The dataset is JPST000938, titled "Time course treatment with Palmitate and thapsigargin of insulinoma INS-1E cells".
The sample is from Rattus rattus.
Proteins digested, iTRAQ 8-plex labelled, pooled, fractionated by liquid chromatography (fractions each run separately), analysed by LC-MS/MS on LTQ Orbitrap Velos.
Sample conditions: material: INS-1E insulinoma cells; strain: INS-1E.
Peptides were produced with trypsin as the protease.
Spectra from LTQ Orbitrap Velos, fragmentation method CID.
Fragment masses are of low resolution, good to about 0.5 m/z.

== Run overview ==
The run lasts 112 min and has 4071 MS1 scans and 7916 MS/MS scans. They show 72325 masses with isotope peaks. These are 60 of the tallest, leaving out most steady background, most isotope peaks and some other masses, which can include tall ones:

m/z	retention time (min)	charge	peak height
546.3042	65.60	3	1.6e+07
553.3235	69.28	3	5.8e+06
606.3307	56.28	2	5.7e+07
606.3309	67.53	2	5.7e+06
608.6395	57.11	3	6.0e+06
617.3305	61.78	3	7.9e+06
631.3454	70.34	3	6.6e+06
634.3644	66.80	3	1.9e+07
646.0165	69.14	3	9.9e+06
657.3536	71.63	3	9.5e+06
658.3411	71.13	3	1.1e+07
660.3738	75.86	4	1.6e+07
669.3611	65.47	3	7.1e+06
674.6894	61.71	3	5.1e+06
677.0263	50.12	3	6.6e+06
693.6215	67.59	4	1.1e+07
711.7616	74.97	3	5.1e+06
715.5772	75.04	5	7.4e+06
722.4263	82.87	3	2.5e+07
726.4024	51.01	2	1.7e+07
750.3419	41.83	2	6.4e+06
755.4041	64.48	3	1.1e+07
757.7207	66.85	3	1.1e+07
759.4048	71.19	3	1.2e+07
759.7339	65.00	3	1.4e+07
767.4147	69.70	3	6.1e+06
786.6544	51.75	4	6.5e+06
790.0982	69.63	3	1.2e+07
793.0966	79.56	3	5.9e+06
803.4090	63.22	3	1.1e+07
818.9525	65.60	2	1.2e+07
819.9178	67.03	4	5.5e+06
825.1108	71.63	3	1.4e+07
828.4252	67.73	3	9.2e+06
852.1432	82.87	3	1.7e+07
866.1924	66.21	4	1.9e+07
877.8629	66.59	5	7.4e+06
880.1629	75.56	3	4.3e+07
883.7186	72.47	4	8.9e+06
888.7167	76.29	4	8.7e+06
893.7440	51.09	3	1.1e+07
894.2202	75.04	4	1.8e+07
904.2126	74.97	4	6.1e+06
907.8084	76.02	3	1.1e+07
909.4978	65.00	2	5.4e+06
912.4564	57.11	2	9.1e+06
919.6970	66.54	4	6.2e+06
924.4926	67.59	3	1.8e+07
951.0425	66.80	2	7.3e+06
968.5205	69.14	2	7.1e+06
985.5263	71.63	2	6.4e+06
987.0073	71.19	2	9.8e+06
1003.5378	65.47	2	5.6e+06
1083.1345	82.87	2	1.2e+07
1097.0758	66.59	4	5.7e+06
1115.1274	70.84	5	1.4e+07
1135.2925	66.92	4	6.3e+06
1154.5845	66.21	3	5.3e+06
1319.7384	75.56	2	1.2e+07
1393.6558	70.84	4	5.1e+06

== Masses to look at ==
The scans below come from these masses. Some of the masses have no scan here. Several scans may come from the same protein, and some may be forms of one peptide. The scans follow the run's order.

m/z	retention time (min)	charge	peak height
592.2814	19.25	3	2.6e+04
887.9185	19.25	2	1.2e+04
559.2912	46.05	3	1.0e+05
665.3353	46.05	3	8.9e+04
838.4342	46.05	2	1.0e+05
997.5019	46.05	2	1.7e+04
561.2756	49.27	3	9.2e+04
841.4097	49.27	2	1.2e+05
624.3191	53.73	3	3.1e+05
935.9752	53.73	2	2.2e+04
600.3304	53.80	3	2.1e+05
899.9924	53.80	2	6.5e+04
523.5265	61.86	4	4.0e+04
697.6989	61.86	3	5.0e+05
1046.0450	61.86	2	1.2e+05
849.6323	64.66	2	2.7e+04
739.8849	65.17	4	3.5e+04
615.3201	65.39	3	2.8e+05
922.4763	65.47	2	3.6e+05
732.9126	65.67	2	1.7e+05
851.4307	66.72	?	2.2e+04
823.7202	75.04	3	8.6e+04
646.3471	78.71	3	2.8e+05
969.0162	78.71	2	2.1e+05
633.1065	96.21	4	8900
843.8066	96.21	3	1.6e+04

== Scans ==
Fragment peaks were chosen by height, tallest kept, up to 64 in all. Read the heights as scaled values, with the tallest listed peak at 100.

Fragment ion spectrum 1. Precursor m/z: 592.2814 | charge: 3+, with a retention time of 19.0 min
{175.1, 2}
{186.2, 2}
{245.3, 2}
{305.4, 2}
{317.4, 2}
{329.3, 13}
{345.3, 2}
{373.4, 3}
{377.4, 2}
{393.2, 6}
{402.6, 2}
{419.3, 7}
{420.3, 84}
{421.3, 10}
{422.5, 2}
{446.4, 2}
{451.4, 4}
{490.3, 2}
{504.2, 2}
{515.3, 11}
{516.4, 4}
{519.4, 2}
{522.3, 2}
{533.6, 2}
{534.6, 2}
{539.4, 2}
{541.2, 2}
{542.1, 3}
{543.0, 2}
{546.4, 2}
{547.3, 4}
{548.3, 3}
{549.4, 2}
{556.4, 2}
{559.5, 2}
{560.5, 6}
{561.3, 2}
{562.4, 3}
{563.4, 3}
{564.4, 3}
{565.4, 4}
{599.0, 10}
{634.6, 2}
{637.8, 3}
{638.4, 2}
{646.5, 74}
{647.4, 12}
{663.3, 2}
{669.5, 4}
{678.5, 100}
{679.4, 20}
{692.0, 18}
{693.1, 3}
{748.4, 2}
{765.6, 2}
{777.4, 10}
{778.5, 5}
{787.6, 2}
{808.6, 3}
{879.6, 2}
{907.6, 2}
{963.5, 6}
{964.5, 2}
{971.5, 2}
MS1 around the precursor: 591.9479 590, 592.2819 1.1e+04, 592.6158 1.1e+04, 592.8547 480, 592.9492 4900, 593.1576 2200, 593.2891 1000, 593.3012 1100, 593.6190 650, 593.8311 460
Fragment annotation: {"y1 +R": 175.1, "y3 +M[+15.9949]A": 393.2, "y11++": 678.5, "b1 +[+304.2054]-D": 420.3, "b6++": 541.2, "b7++ +D": 599.0, "b8++ +A": 634.6, "b9++ +D": 692.0, "b2-H2O": 515.3, "b1 M+1": 421.3, "b2-H2O M+1": 516.4}
Proposed sequence: [+304.2054]-DIRDYNDADM[+15.9949]AR
ID confidence: 0.99
From: LRP chaperone MESD (Mesd, Q5U2R7, Rattus norvegicus)

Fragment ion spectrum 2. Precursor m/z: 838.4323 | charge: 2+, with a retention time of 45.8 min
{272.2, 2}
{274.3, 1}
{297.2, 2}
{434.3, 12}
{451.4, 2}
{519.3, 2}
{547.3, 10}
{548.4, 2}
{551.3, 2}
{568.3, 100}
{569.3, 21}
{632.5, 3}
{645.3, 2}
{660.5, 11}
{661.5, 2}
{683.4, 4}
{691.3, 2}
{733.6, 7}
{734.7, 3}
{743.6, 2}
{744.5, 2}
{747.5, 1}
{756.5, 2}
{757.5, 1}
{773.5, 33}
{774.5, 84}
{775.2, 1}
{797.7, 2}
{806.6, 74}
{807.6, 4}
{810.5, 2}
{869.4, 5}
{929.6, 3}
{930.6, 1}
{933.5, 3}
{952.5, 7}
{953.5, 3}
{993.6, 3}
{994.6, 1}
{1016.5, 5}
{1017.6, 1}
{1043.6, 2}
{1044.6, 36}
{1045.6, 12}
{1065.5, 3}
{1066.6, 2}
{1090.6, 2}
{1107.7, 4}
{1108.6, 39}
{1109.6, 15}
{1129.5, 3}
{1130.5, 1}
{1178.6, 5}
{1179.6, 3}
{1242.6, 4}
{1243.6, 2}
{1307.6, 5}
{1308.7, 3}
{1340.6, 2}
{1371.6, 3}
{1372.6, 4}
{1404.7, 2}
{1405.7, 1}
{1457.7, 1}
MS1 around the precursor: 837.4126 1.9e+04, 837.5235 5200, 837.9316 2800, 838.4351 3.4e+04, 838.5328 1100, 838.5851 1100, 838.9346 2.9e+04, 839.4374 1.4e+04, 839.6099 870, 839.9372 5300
Fragment annotation: {"y2 +PR": 272.2, "y5 +PAQ": 568.3, "y6 +D": 683.4, "y8 +GE": 869.4, "y9 +M[+15.9949]": 1016.5, "y10 +I": 1129.5, "y11 +L": 1242.6, "b1 +[+304.2054]-E": 434.3, "b2 +L": 547.3, "b3 +I": 660.5, "b6 +M[+15.9949]GE": 993.6, "b7 +D": 1108.6, "b10 +PAQ": 1404.7, "b7-H2O": 1090.6, "a2": 519.3, "a3": 632.5, "b2 M+1": 548.4, "y5 M+1": 569.3, "b3 M+1": 661.5, "b6 M+1": 994.6, "y9 M+1": 1017.6, "b7 M+1": 1109.6, "y10 M+1": 1130.5, "y11 M+1": 1243.6, "b10 M+1": 1405.7}
Proposed sequence: [+304.2054]-ELIM[+15.9949]GEDPAQPR
ID confidence: 0.99
From: Chromodomain helicase DNA binding protein 3 (Chd3, A0A8I6GIY0, Rattus norvegicus)

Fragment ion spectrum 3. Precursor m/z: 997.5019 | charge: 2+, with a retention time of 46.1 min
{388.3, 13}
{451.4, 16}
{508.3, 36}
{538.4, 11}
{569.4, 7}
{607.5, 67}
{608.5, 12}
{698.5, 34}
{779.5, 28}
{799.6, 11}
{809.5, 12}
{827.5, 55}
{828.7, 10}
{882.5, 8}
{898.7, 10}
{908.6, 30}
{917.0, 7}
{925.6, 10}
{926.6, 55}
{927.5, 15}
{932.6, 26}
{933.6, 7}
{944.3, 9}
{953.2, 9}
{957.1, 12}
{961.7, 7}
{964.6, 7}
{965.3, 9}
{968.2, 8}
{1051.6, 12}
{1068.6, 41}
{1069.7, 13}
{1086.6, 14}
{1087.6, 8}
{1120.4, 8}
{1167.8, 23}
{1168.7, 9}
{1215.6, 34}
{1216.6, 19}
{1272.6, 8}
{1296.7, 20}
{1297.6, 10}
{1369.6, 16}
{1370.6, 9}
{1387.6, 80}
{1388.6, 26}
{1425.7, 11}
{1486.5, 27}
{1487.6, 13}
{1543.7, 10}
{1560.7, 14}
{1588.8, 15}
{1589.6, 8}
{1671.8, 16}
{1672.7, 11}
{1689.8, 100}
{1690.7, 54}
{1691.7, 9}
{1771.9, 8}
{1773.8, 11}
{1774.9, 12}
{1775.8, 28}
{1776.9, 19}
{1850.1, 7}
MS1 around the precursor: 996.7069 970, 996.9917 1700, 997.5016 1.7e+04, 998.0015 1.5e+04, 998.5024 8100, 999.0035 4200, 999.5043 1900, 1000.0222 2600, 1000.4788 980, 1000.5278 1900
Fragment annotation: {"y1 +K[+304.2054]": 451.4, "y2 +G": 508.3, "y3 +V": 607.5, "y5 +GD": 779.5, "y6 +E": 908.6, "y7 +C[+57.0215]": 1068.6, "y8 +V": 1167.8, "y9 +E": 1296.7, "y10 +E": 1425.7, "y11 +Y": 1588.8, "b2 +[+304.2054]-TY": 569.4, "b3 +E": 698.5, "b4 +E": 827.5, "b5 +V": 926.6, "b6 +C[+57.0215]": 1086.6, "b7 +E": 1215.6, "b8 +G": 1272.6, "b9 +D": 1387.6, "b11 +VG": 1543.7, "y7-NH3": 1051.6, "b4-H2O": 809.5, "b9-H2O": 1369.6, "y3 M+1": 608.5, "b4 M+1": 828.7, "b5 M+1": 927.5, "y7 M+1": 1069.7, "b6 M+1": 1087.6, "y8 M+1": 1168.7, "b7 M+1": 1216.6, "y9 M+1": 1297.6, "b9-H2O M+1": 1370.6, "b9 M+1": 1388.6, "y11 M+1": 1589.6}
Proposed sequence: [+304.2054]-TYEEVC[+57.0215]EGDVGK[+304.2054]
ID confidence: 0.99
From: E3 ubiquitin-protein ligase HERC2 (Herc2, A0A0G2JUC9, Rattus norvegicus)

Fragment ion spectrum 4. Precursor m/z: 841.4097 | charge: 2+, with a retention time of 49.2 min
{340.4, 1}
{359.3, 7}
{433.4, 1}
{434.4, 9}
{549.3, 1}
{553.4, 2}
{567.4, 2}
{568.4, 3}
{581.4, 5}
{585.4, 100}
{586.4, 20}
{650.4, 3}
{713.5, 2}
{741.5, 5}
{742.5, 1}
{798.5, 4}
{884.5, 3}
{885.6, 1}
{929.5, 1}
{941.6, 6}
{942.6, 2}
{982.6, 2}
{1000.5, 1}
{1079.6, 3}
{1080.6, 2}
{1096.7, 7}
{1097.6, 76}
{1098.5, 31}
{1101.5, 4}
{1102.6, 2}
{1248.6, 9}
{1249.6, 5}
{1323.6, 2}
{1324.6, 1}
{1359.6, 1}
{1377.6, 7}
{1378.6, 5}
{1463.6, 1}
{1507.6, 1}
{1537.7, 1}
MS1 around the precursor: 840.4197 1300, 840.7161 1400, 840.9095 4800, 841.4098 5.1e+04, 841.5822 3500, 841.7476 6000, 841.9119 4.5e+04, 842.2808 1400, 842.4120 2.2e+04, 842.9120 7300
Fragment annotation: {"y3 +IAR": 359.3, "y5 +PE": 585.4, "y8 +PSD": 884.5, "y9 +G": 941.6, "y10 +C[+57.0215]": 1101.5, "y11 +F": 1248.6, "b1 +[+304.2054]-E": 434.4, "b2 +F": 581.4, "b3 +C[+57.0215]": 741.5, "b4 +G": 798.5, "b6 +PS": 982.6, "b7 +D": 1097.6, "b9 +PE": 1323.6, "y5-H2O": 567.4, "y5-NH3": 568.4, "b7-H2O": 1079.6, "a2": 553.4, "y5 M+1": 586.4, "b3 M+1": 742.5, "y8 M+1": 885.6, "y9 M+1": 942.6, "b7 M+1": 1098.5, "y10 M+1": 1102.6, "y11 M+1": 1249.6, "b9 M+1": 1324.6}
Proposed sequence: [+304.2054]-EFC[+57.0215]GPSDPEIAR
ID confidence: 0.99
From: Nucleoside diphosphate kinase homolog 7 (Nme7, Q9QXL7, Rattus norvegicus)

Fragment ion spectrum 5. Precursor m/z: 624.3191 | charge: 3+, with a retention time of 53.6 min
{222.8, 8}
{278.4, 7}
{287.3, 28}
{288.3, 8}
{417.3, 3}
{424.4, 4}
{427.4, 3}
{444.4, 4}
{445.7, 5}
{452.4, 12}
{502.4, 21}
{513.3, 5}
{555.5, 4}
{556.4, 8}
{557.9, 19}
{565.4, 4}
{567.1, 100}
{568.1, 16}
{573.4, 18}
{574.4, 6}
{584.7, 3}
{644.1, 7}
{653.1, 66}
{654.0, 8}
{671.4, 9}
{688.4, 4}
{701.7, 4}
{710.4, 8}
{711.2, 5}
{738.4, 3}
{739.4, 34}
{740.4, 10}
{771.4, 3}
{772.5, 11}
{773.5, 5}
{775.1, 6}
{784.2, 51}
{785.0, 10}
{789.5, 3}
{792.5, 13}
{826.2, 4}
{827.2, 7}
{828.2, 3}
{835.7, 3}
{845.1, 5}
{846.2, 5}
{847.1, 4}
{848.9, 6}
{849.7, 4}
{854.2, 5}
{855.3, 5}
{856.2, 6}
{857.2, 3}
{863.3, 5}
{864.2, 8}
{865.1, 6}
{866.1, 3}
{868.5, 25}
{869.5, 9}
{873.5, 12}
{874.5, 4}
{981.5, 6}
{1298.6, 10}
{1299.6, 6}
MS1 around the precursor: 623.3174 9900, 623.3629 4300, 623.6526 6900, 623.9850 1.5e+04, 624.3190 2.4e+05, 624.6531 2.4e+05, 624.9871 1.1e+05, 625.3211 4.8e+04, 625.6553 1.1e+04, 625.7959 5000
Fragment annotation: {"y3 +RIR": 444.4, "y3++": 222.8, "y4 +E": 573.4, "y4++": 287.3, "y5 +D": 688.4, "y6 +T": 789.5, "y7++ +T": 445.7, "y8++ +L": 502.4, "y9++ +E": 567.1, "y11++ +GD": 653.1, "y12++ +D": 710.4, "b1 +[+304.2054]-F": 452.4, "b4 +DGD": 739.4, "b5 +E": 868.5, "b6 +L": 981.5, "b9 +TTD": 1298.6, "b11++ +ER": 792.5, "y3-NH3": 427.4, "y4-H2O": 555.5, "y4-NH3": 556.4, "y5-NH3": 671.4, "y6-NH3": 772.5, "y7-NH3": 873.5, "y9-H2O++": 557.9, "a1": 424.4, "y4 M+1": 574.4, "b4 M+1": 740.4, "y6-NH3 M+1": 773.5, "b5 M+1": 869.5, "y7-NH3 M+1": 874.5, "b9 M+1": 1299.6}
Proposed sequence: [+304.2054]-FDGDELTTDERIR
ID confidence: 0.99
From: Zinc finger ZZ-type and EF-hand domain containing 1 (Zzef1, D3ZG78, Rattus norvegicus)

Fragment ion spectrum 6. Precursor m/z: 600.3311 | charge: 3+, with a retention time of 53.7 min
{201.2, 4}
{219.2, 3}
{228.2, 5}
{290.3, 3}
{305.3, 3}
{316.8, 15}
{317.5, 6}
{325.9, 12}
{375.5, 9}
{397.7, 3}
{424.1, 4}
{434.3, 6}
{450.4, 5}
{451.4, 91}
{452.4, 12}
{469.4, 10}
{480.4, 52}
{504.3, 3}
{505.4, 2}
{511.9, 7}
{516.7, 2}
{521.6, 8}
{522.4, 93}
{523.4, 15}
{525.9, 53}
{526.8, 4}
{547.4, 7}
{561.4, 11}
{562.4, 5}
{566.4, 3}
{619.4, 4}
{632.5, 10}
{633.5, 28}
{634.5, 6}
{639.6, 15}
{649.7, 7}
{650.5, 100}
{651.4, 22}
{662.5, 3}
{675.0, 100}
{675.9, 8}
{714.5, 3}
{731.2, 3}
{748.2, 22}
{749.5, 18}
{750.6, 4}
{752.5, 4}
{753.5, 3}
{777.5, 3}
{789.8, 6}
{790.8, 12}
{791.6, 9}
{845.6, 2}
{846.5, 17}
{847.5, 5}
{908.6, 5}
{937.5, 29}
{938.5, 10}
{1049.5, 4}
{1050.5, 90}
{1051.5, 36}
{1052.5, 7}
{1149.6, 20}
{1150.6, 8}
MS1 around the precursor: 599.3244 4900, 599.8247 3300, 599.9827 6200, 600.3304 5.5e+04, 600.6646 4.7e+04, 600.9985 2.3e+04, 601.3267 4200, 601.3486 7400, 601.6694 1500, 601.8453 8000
Fragment annotation: {"y1 +K[+304.2054]": 451.4, "y2 +A": 522.4, "y3 +Q": 650.5, "y3++": 325.9, "y4 +V": 749.5, "y4++": 375.5, "y6++ +C[+57.0215]L": 511.9, "b2 +[+304.2054]-EI": 547.4, "b3 +D": 662.5, "b4 +D": 777.5, "b5 +C[+57.0215]": 937.5, "b5++": 469.4, "b6 +L": 1050.5, "b6++": 525.9, "b7 +V": 1149.6, "b8++ +Q": 639.6, "b9++ +A": 675.0, "y3-H2O": 632.5, "y3-NH3": 633.5, "y5-NH3": 845.6, "b7-H2O++": 566.4, "y1 M+1": 452.4, "y2 M+1": 523.4, "y3 M+1": 651.4, "y4 M+1": 750.6, "b5 M+1": 938.5, "b6 M+1": 1051.5, "b7 M+1": 1150.6}
Proposed sequence: [+304.2054]-EIDDC[+57.0215]LVQAK[+304.2054]
ID confidence: 0.99
From: Receptor expression-enhancing protein (Reep1, A0A8I6AG42, Rattus norvegicus)

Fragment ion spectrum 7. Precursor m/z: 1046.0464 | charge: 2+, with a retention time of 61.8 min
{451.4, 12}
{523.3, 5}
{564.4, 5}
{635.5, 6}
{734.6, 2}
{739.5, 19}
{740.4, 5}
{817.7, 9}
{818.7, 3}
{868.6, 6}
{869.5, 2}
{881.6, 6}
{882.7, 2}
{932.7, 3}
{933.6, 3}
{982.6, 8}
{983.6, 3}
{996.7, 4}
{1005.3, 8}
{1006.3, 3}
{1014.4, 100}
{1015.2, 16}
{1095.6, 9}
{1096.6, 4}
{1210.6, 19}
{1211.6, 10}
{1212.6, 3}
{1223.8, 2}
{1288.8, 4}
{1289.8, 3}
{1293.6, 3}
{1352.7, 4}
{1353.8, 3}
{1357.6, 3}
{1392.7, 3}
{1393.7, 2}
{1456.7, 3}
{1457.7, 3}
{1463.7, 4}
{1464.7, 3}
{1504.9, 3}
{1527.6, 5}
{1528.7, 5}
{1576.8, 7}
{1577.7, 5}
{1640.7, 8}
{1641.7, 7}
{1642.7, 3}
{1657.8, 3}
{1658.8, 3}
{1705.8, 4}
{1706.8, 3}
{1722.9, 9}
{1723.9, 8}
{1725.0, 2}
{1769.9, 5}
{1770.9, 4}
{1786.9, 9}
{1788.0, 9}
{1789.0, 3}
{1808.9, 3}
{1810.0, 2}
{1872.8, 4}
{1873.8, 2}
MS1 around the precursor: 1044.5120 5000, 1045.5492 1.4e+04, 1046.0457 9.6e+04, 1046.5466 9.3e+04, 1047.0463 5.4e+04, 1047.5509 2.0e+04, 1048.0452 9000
Fragment annotation: {"y1 +K[+304.2054]": 451.4, "y2 +L": 564.4, "y3 +A": 635.5, "y4 +V": 734.6, "y5 +M[+15.9949]": 881.6, "y6 +D": 996.7, "y8 +NI": 1223.8, "y9 +E": 1352.7, "b1 +[+304.2054]-W[+31.9898]": 523.3, "b3 +TD": 739.5, "b4 +E": 868.6, "b5 +N": 982.6, "b6 +I": 1095.6, "b7 +D": 1210.6, "b8 +M[+15.9949]": 1357.6, "b9 +V": 1456.7, "b10 +A": 1527.6, "b11 +L": 1640.7, "b3 M+1": 740.4, "b4 M+1": 869.5, "y5 M+1": 882.7, "b5 M+1": 983.6, "b6 M+1": 1096.6, "b7 M+1": 1211.6, "y9 M+1": 1353.8, "b9 M+1": 1457.7, "b10 M+1": 1528.7, "b11 M+1": 1641.7}
Proposed sequence: [+304.2054]-W[+31.9898]TDENIDM[+15.9949]VALK[+304.2054]
ID confidence: 0.90
From: Cytoplasmic dynein 1 heavy chain 1 (Dync1h1, P38650, Rattus norvegicus)

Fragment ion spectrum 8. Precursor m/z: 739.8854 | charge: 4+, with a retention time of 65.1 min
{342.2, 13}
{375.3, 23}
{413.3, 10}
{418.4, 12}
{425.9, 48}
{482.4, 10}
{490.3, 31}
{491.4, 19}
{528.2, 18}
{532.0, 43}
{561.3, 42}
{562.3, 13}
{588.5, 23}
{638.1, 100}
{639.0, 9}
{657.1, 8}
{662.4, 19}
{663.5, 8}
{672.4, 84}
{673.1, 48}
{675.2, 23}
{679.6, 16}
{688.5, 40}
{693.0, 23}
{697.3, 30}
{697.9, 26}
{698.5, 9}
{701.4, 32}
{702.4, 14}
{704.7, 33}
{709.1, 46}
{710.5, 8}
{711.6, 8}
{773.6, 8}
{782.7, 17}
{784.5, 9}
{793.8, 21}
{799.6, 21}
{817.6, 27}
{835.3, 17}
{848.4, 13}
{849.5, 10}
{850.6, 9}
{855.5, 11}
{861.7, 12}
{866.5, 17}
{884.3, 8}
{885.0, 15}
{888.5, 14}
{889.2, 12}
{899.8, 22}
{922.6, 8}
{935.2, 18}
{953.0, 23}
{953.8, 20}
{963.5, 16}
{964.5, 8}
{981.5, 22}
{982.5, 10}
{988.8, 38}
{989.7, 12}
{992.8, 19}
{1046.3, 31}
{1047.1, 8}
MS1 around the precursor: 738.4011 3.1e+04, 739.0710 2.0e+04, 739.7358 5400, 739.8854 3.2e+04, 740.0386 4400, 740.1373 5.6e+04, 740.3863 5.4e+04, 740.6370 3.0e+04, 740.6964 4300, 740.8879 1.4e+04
Fragment annotation: no ion series assigned
Proposed sequence: unidentified

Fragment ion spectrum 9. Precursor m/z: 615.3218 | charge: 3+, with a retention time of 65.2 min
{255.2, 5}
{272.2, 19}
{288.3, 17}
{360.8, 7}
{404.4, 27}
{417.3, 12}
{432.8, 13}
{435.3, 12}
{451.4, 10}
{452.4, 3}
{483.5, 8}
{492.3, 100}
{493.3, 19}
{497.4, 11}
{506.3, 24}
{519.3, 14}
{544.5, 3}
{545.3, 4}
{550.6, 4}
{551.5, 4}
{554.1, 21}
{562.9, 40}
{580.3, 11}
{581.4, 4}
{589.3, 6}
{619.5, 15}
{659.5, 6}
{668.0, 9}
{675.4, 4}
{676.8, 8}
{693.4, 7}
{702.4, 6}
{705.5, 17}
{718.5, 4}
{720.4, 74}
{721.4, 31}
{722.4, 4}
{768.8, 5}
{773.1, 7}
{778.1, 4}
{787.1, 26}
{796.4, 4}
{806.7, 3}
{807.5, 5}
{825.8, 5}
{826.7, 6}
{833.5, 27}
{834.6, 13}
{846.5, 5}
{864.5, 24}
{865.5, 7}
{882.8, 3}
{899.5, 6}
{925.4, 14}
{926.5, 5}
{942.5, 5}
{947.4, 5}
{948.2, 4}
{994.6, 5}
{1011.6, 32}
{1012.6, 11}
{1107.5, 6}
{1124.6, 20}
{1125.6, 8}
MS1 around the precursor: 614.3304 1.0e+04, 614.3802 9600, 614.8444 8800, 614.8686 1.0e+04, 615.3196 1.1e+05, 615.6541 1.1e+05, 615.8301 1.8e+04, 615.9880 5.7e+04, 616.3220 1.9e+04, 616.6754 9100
Fragment annotation: {"y2 +PR": 272.2, "y3 +Y": 435.3, "y4 +G": 492.3, "y6 +ID": 720.4, "y6++": 360.8, "y7 +L": 833.5, "b1 +[+304.2054]-V": 404.4, "b4 +DSS": 693.4, "b5 +N": 807.5, "b6 +G": 864.5, "b6++": 432.8, "b7 +F": 1011.6, "b7++": 506.3, "b8 +L": 1124.6, "b8++": 562.9, "b9++ +I": 619.5, "b11++ +DG": 705.5, "b12++ +Y": 787.1, "y2-NH3": 255.2, "y5-H2O": 589.3, "y6-H2O": 702.4, "b4-H2O": 675.4, "b6-H2O": 846.5, "b7-H2O++": 497.4, "b8-H2O++": 554.1, "b10-H2O++": 668.0, "y7++ or y3-H2O": 417.3, "b2 or y9++": 519.3, "y4 M+1": 493.3, "y6 M+1": 721.4, "y7 M+1": 834.6, "b6 M+1": 865.5, "b7 M+1": 1012.6, "b8 M+1": 1125.6}
Proposed sequence: [+304.2054]-VDSSNGFLIDGYPR
ID confidence: 0.99
From: Adenylate kinase isoenzyme 1 (Ak1, P39069, Rattus norvegicus)

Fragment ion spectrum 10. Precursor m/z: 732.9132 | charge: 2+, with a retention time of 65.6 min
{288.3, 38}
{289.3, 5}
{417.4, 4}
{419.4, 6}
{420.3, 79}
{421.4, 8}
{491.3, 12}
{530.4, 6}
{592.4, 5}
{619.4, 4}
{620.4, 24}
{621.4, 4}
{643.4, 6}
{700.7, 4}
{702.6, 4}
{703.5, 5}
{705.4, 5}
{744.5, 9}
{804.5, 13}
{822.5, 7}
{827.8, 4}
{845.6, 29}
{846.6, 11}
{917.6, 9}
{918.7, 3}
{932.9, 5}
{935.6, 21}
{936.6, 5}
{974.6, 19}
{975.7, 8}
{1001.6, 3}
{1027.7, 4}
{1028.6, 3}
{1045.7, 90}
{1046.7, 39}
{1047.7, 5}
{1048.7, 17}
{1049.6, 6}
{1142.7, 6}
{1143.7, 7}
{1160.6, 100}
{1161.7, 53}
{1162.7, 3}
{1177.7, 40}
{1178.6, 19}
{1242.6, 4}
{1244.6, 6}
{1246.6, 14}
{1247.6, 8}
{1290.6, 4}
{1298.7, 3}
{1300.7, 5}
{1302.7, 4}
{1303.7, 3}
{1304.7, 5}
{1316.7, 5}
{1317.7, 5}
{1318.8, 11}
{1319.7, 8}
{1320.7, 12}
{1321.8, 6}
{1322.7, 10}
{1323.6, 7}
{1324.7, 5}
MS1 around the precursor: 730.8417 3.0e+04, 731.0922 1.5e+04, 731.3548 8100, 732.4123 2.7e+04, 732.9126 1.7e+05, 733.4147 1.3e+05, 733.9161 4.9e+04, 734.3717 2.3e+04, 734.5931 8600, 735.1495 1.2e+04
Fragment annotation: {"y2 +LR": 288.3, "y3 +E": 417.4, "y4 +L": 530.4, "y5 +L": 643.4, "y6 +T": 744.5, "y7 +T": 845.6, "y8 +E": 974.6, "y9 +A": 1045.7, "b1 +[+304.2054]-D": 420.3, "b2 +A": 491.3, "b3 +E": 620.4, "b5 +TT": 822.5, "b6 +L": 935.6, "b7 +L": 1048.7, "b8 +E": 1177.7, "b9 +L": 1290.6, "y9-H2O": 1027.7, "b4-H2O": 703.5, "b5-H2O": 804.5, "b6-H2O": 917.6, "a3": 592.4, "b1 M+1": 421.4, "b3 M+1": 621.4, "y7 M+1": 846.6, "b6-H2O M+1": 918.7, "b6 M+1": 936.6, "y8 M+1": 975.7, "y9 M+1": 1046.7, "b7 M+1": 1049.6, "b8 M+1": 1178.6}
Proposed sequence: [+304.2054]-DAETTLLELR
ID confidence: 0.99
From: Keratin, type I cytoskeletal 18 (Krt18, Q5BJY9, Rattus norvegicus) (or a close relative)

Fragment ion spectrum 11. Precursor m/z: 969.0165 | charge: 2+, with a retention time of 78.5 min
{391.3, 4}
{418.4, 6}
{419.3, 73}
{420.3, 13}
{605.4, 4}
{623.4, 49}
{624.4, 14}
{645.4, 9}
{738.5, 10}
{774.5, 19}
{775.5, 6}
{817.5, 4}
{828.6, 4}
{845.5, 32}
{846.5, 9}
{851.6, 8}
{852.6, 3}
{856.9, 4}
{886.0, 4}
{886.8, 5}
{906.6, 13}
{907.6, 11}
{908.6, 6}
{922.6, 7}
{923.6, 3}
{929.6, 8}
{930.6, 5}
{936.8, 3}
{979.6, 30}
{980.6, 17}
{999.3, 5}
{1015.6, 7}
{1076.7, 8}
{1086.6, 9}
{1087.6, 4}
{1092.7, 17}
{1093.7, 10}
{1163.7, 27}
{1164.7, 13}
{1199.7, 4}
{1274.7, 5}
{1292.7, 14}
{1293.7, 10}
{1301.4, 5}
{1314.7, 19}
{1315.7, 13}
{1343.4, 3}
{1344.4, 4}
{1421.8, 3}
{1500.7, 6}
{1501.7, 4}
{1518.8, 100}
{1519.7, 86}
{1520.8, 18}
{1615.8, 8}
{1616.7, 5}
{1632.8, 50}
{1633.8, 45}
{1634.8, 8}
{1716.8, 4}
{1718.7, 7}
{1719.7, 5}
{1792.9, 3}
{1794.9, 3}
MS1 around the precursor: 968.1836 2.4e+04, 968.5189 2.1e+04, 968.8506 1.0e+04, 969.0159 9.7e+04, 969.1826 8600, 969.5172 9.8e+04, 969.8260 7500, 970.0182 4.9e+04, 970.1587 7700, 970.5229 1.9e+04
Fragment annotation: {"y5": 623.4, "y6 +D": 738.5, "y7 +L": 851.6, "y8 +A": 922.6, "y9 +G": 979.6, "y10 +I": 1092.7, "y11 +A": 1163.7, "y12 +E": 1292.7, "y13 +E": 1421.8, "y14 +P": 1518.8, "b1 +[+304.2054]-N": 419.3, "b3 +PE": 645.4, "b4 +E": 774.5, "b5 +A": 845.5, "b7 +IG": 1015.6, "b8 +A": 1086.6, "b9 +L": 1199.7, "b10 +D": 1314.7, "y5-H2O": 605.4, "y12-H2O": 1274.7, "b5-NH3": 828.6, "a1": 391.3, "a5": 817.5, "b1 M+1": 420.3, "y5 M+1": 624.4, "b4 M+1": 775.5, "b5 M+1": 846.5, "y7 M+1": 852.6, "y8 M+1": 923.6, "y9 M+1": 980.6, "b8 M+1": 1087.6, "y10 M+1": 1093.7, "y11 M+1": 1164.7, "y12 M+1": 1293.7, "b10 M+1": 1315.7, "y14 M+1": 1519.7}
Proposed sequence: [+304.2054]-NPEEAIGALDFTLSR
ID confidence: 0.99
From: Protein transport protein sec16 (Sec16a, A0A8I5ZTA3, Rattus norvegicus)

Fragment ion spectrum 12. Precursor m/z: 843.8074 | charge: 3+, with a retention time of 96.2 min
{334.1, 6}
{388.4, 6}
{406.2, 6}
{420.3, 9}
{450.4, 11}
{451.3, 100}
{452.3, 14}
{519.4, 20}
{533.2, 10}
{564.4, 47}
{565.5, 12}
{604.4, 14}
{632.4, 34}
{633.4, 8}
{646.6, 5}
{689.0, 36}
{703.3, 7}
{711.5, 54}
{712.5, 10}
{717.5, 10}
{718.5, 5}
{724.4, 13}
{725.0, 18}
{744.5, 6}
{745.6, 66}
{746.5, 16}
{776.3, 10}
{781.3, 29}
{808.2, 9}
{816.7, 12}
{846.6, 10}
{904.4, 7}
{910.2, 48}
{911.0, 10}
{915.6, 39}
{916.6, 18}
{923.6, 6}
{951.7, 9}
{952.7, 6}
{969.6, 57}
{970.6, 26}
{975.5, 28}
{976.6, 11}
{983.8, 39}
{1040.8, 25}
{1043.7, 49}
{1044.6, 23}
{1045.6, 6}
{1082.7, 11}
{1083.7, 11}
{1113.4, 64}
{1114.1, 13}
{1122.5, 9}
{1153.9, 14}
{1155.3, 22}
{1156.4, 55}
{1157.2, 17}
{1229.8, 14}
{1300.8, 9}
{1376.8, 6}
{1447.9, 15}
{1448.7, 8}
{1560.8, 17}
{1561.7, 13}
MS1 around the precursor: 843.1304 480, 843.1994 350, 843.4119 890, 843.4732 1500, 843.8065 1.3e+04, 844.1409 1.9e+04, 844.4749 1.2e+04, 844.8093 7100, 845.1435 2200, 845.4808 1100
Fragment annotation: {"y1 +K[+304.2054]": 451.3, "y2 +L": 564.4, "y3 +F": 711.5, "y5 +EE": 969.6, "y6 +L": 1082.7, "y8 +M[+15.9949]A": 1300.8, "y11++ +QGE": 808.2, "b1 +[+304.2054]-D": 420.3, "b2 +V": 519.4, "b3 +L": 632.4, "b4 +L": 745.6, "b6 +VA": 915.6, "b7 +Q": 1043.7, "b9 +GE": 1229.8, "b10 +M[+15.9949]": 1376.8, "b10++": 689.0, "b11 +A": 1447.9, "b11++": 724.4, "b12 +L": 1560.8, "b12++": 781.3, "b14++ +EE": 910.2, "b15++ +F": 983.8, "b8-NH3": 1083.7, "a3": 604.4, "y1 M+1": 452.3, "y2 M+1": 565.5, "b3 M+1": 633.4, "y3 M+1": 712.5, "b4 M+1": 746.5, "b6 M+1": 916.6, "y5 M+1": 970.6, "b7 M+1": 1044.6, "b11 M+1": 1448.7, "b12 M+1": 1561.7}
Proposed sequence: [+304.2054]-DVLLVAQGEM[+15.9949]ALEEFLK[+304.2054]
ID confidence: 0.99
From: Cytoplasmic dynein 1 heavy chain 1 (Dync1h1, P38650, Rattus norvegicus)

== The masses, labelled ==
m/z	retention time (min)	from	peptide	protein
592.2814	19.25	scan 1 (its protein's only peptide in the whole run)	[+304.2054]-DIRDYNDADM[+15.9949]AR	Mesd (rests on one peptide)
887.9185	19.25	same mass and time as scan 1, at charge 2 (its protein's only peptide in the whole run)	[+304.2054]-DIRDYNDADM[+15.9949]AR	Mesd (rests on one peptide)
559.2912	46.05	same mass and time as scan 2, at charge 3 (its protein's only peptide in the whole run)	[+304.2054]-ELIM[+15.9949]GEDPAQPR	Chd3 (rests on one peptide)
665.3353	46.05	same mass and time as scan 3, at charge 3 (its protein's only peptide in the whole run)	[+304.2054]-TYEEVC[+57.0215]EGDVGK[+304.2054]	Herc2 (rests on one peptide)
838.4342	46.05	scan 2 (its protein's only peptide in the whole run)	[+304.2054]-ELIM[+15.9949]GEDPAQPR	Chd3 (rests on one peptide)
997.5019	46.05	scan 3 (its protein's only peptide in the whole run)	[+304.2054]-TYEEVC[+57.0215]EGDVGK[+304.2054]	Herc2 (rests on one peptide)
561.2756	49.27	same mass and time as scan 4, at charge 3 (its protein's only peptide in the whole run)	[+304.2054]-EFC[+57.0215]GPSDPEIAR	Nme7 (rests on one peptide)
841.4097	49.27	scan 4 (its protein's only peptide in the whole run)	[+304.2054]-EFC[+57.0215]GPSDPEIAR	Nme7 (rests on one peptide)
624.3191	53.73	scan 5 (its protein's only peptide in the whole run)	[+304.2054]-FDGDELTTDERIR	Zzef1 (rests on one peptide)
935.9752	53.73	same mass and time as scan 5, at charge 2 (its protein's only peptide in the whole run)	[+304.2054]-FDGDELTTDERIR	Zzef1 (rests on one peptide)
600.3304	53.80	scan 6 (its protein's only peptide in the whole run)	[+304.2054]-EIDDC[+57.0215]LVQAK[+304.2054]	Reep1 (rests on one peptide)
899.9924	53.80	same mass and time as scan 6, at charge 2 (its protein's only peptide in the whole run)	[+304.2054]-EIDDC[+57.0215]LVQAK[+304.2054]	Reep1 (rests on one peptide)
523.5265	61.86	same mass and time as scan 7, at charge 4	[+304.2054]-W[+31.9898]TDENIDM[+15.9949]VALK[+304.2054]	Dync1h1
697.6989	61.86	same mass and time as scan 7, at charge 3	[+304.2054]-W[+31.9898]TDENIDM[+15.9949]VALK[+304.2054]	Dync1h1
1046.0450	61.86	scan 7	[+304.2054]-W[+31.9898]TDENIDM[+15.9949]VALK[+304.2054]	Dync1h1
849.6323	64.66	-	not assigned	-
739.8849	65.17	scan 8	not assigned	-
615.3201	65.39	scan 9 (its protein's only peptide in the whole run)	[+304.2054]-VDSSNGFLIDGYPR	Ak1 (rests on one peptide)
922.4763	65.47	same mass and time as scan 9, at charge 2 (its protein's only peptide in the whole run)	[+304.2054]-VDSSNGFLIDGYPR	Ak1 (rests on one peptide)
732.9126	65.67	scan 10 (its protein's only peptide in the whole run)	[+304.2054]-DAETTLLELR	Krt18 (or a close relative) (rests on one peptide)
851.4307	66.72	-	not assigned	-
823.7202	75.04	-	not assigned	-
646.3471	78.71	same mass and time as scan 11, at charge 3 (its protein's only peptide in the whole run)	[+304.2054]-NPEEAIGALDFTLSR	Sec16a (rests on one peptide)
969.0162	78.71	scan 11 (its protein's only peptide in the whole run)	[+304.2054]-NPEEAIGALDFTLSR	Sec16a (rests on one peptide)
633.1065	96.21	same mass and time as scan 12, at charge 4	[+304.2054]-DVLLVAQGEM[+15.9949]ALEEFLK[+304.2054]	Dync1h1
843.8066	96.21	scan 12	[+304.2054]-DVLLVAQGEM[+15.9949]ALEEFLK[+304.2054]	Dync1h1

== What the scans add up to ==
- Scans 7 and 12: 2 peptides of Cytoplasmic dynein 1 heavy chain 1 (Dync1h1, P38650, Rattus norvegicus). These scans cover residues 1446-1462 and 2843-2854 of its 4644 residues.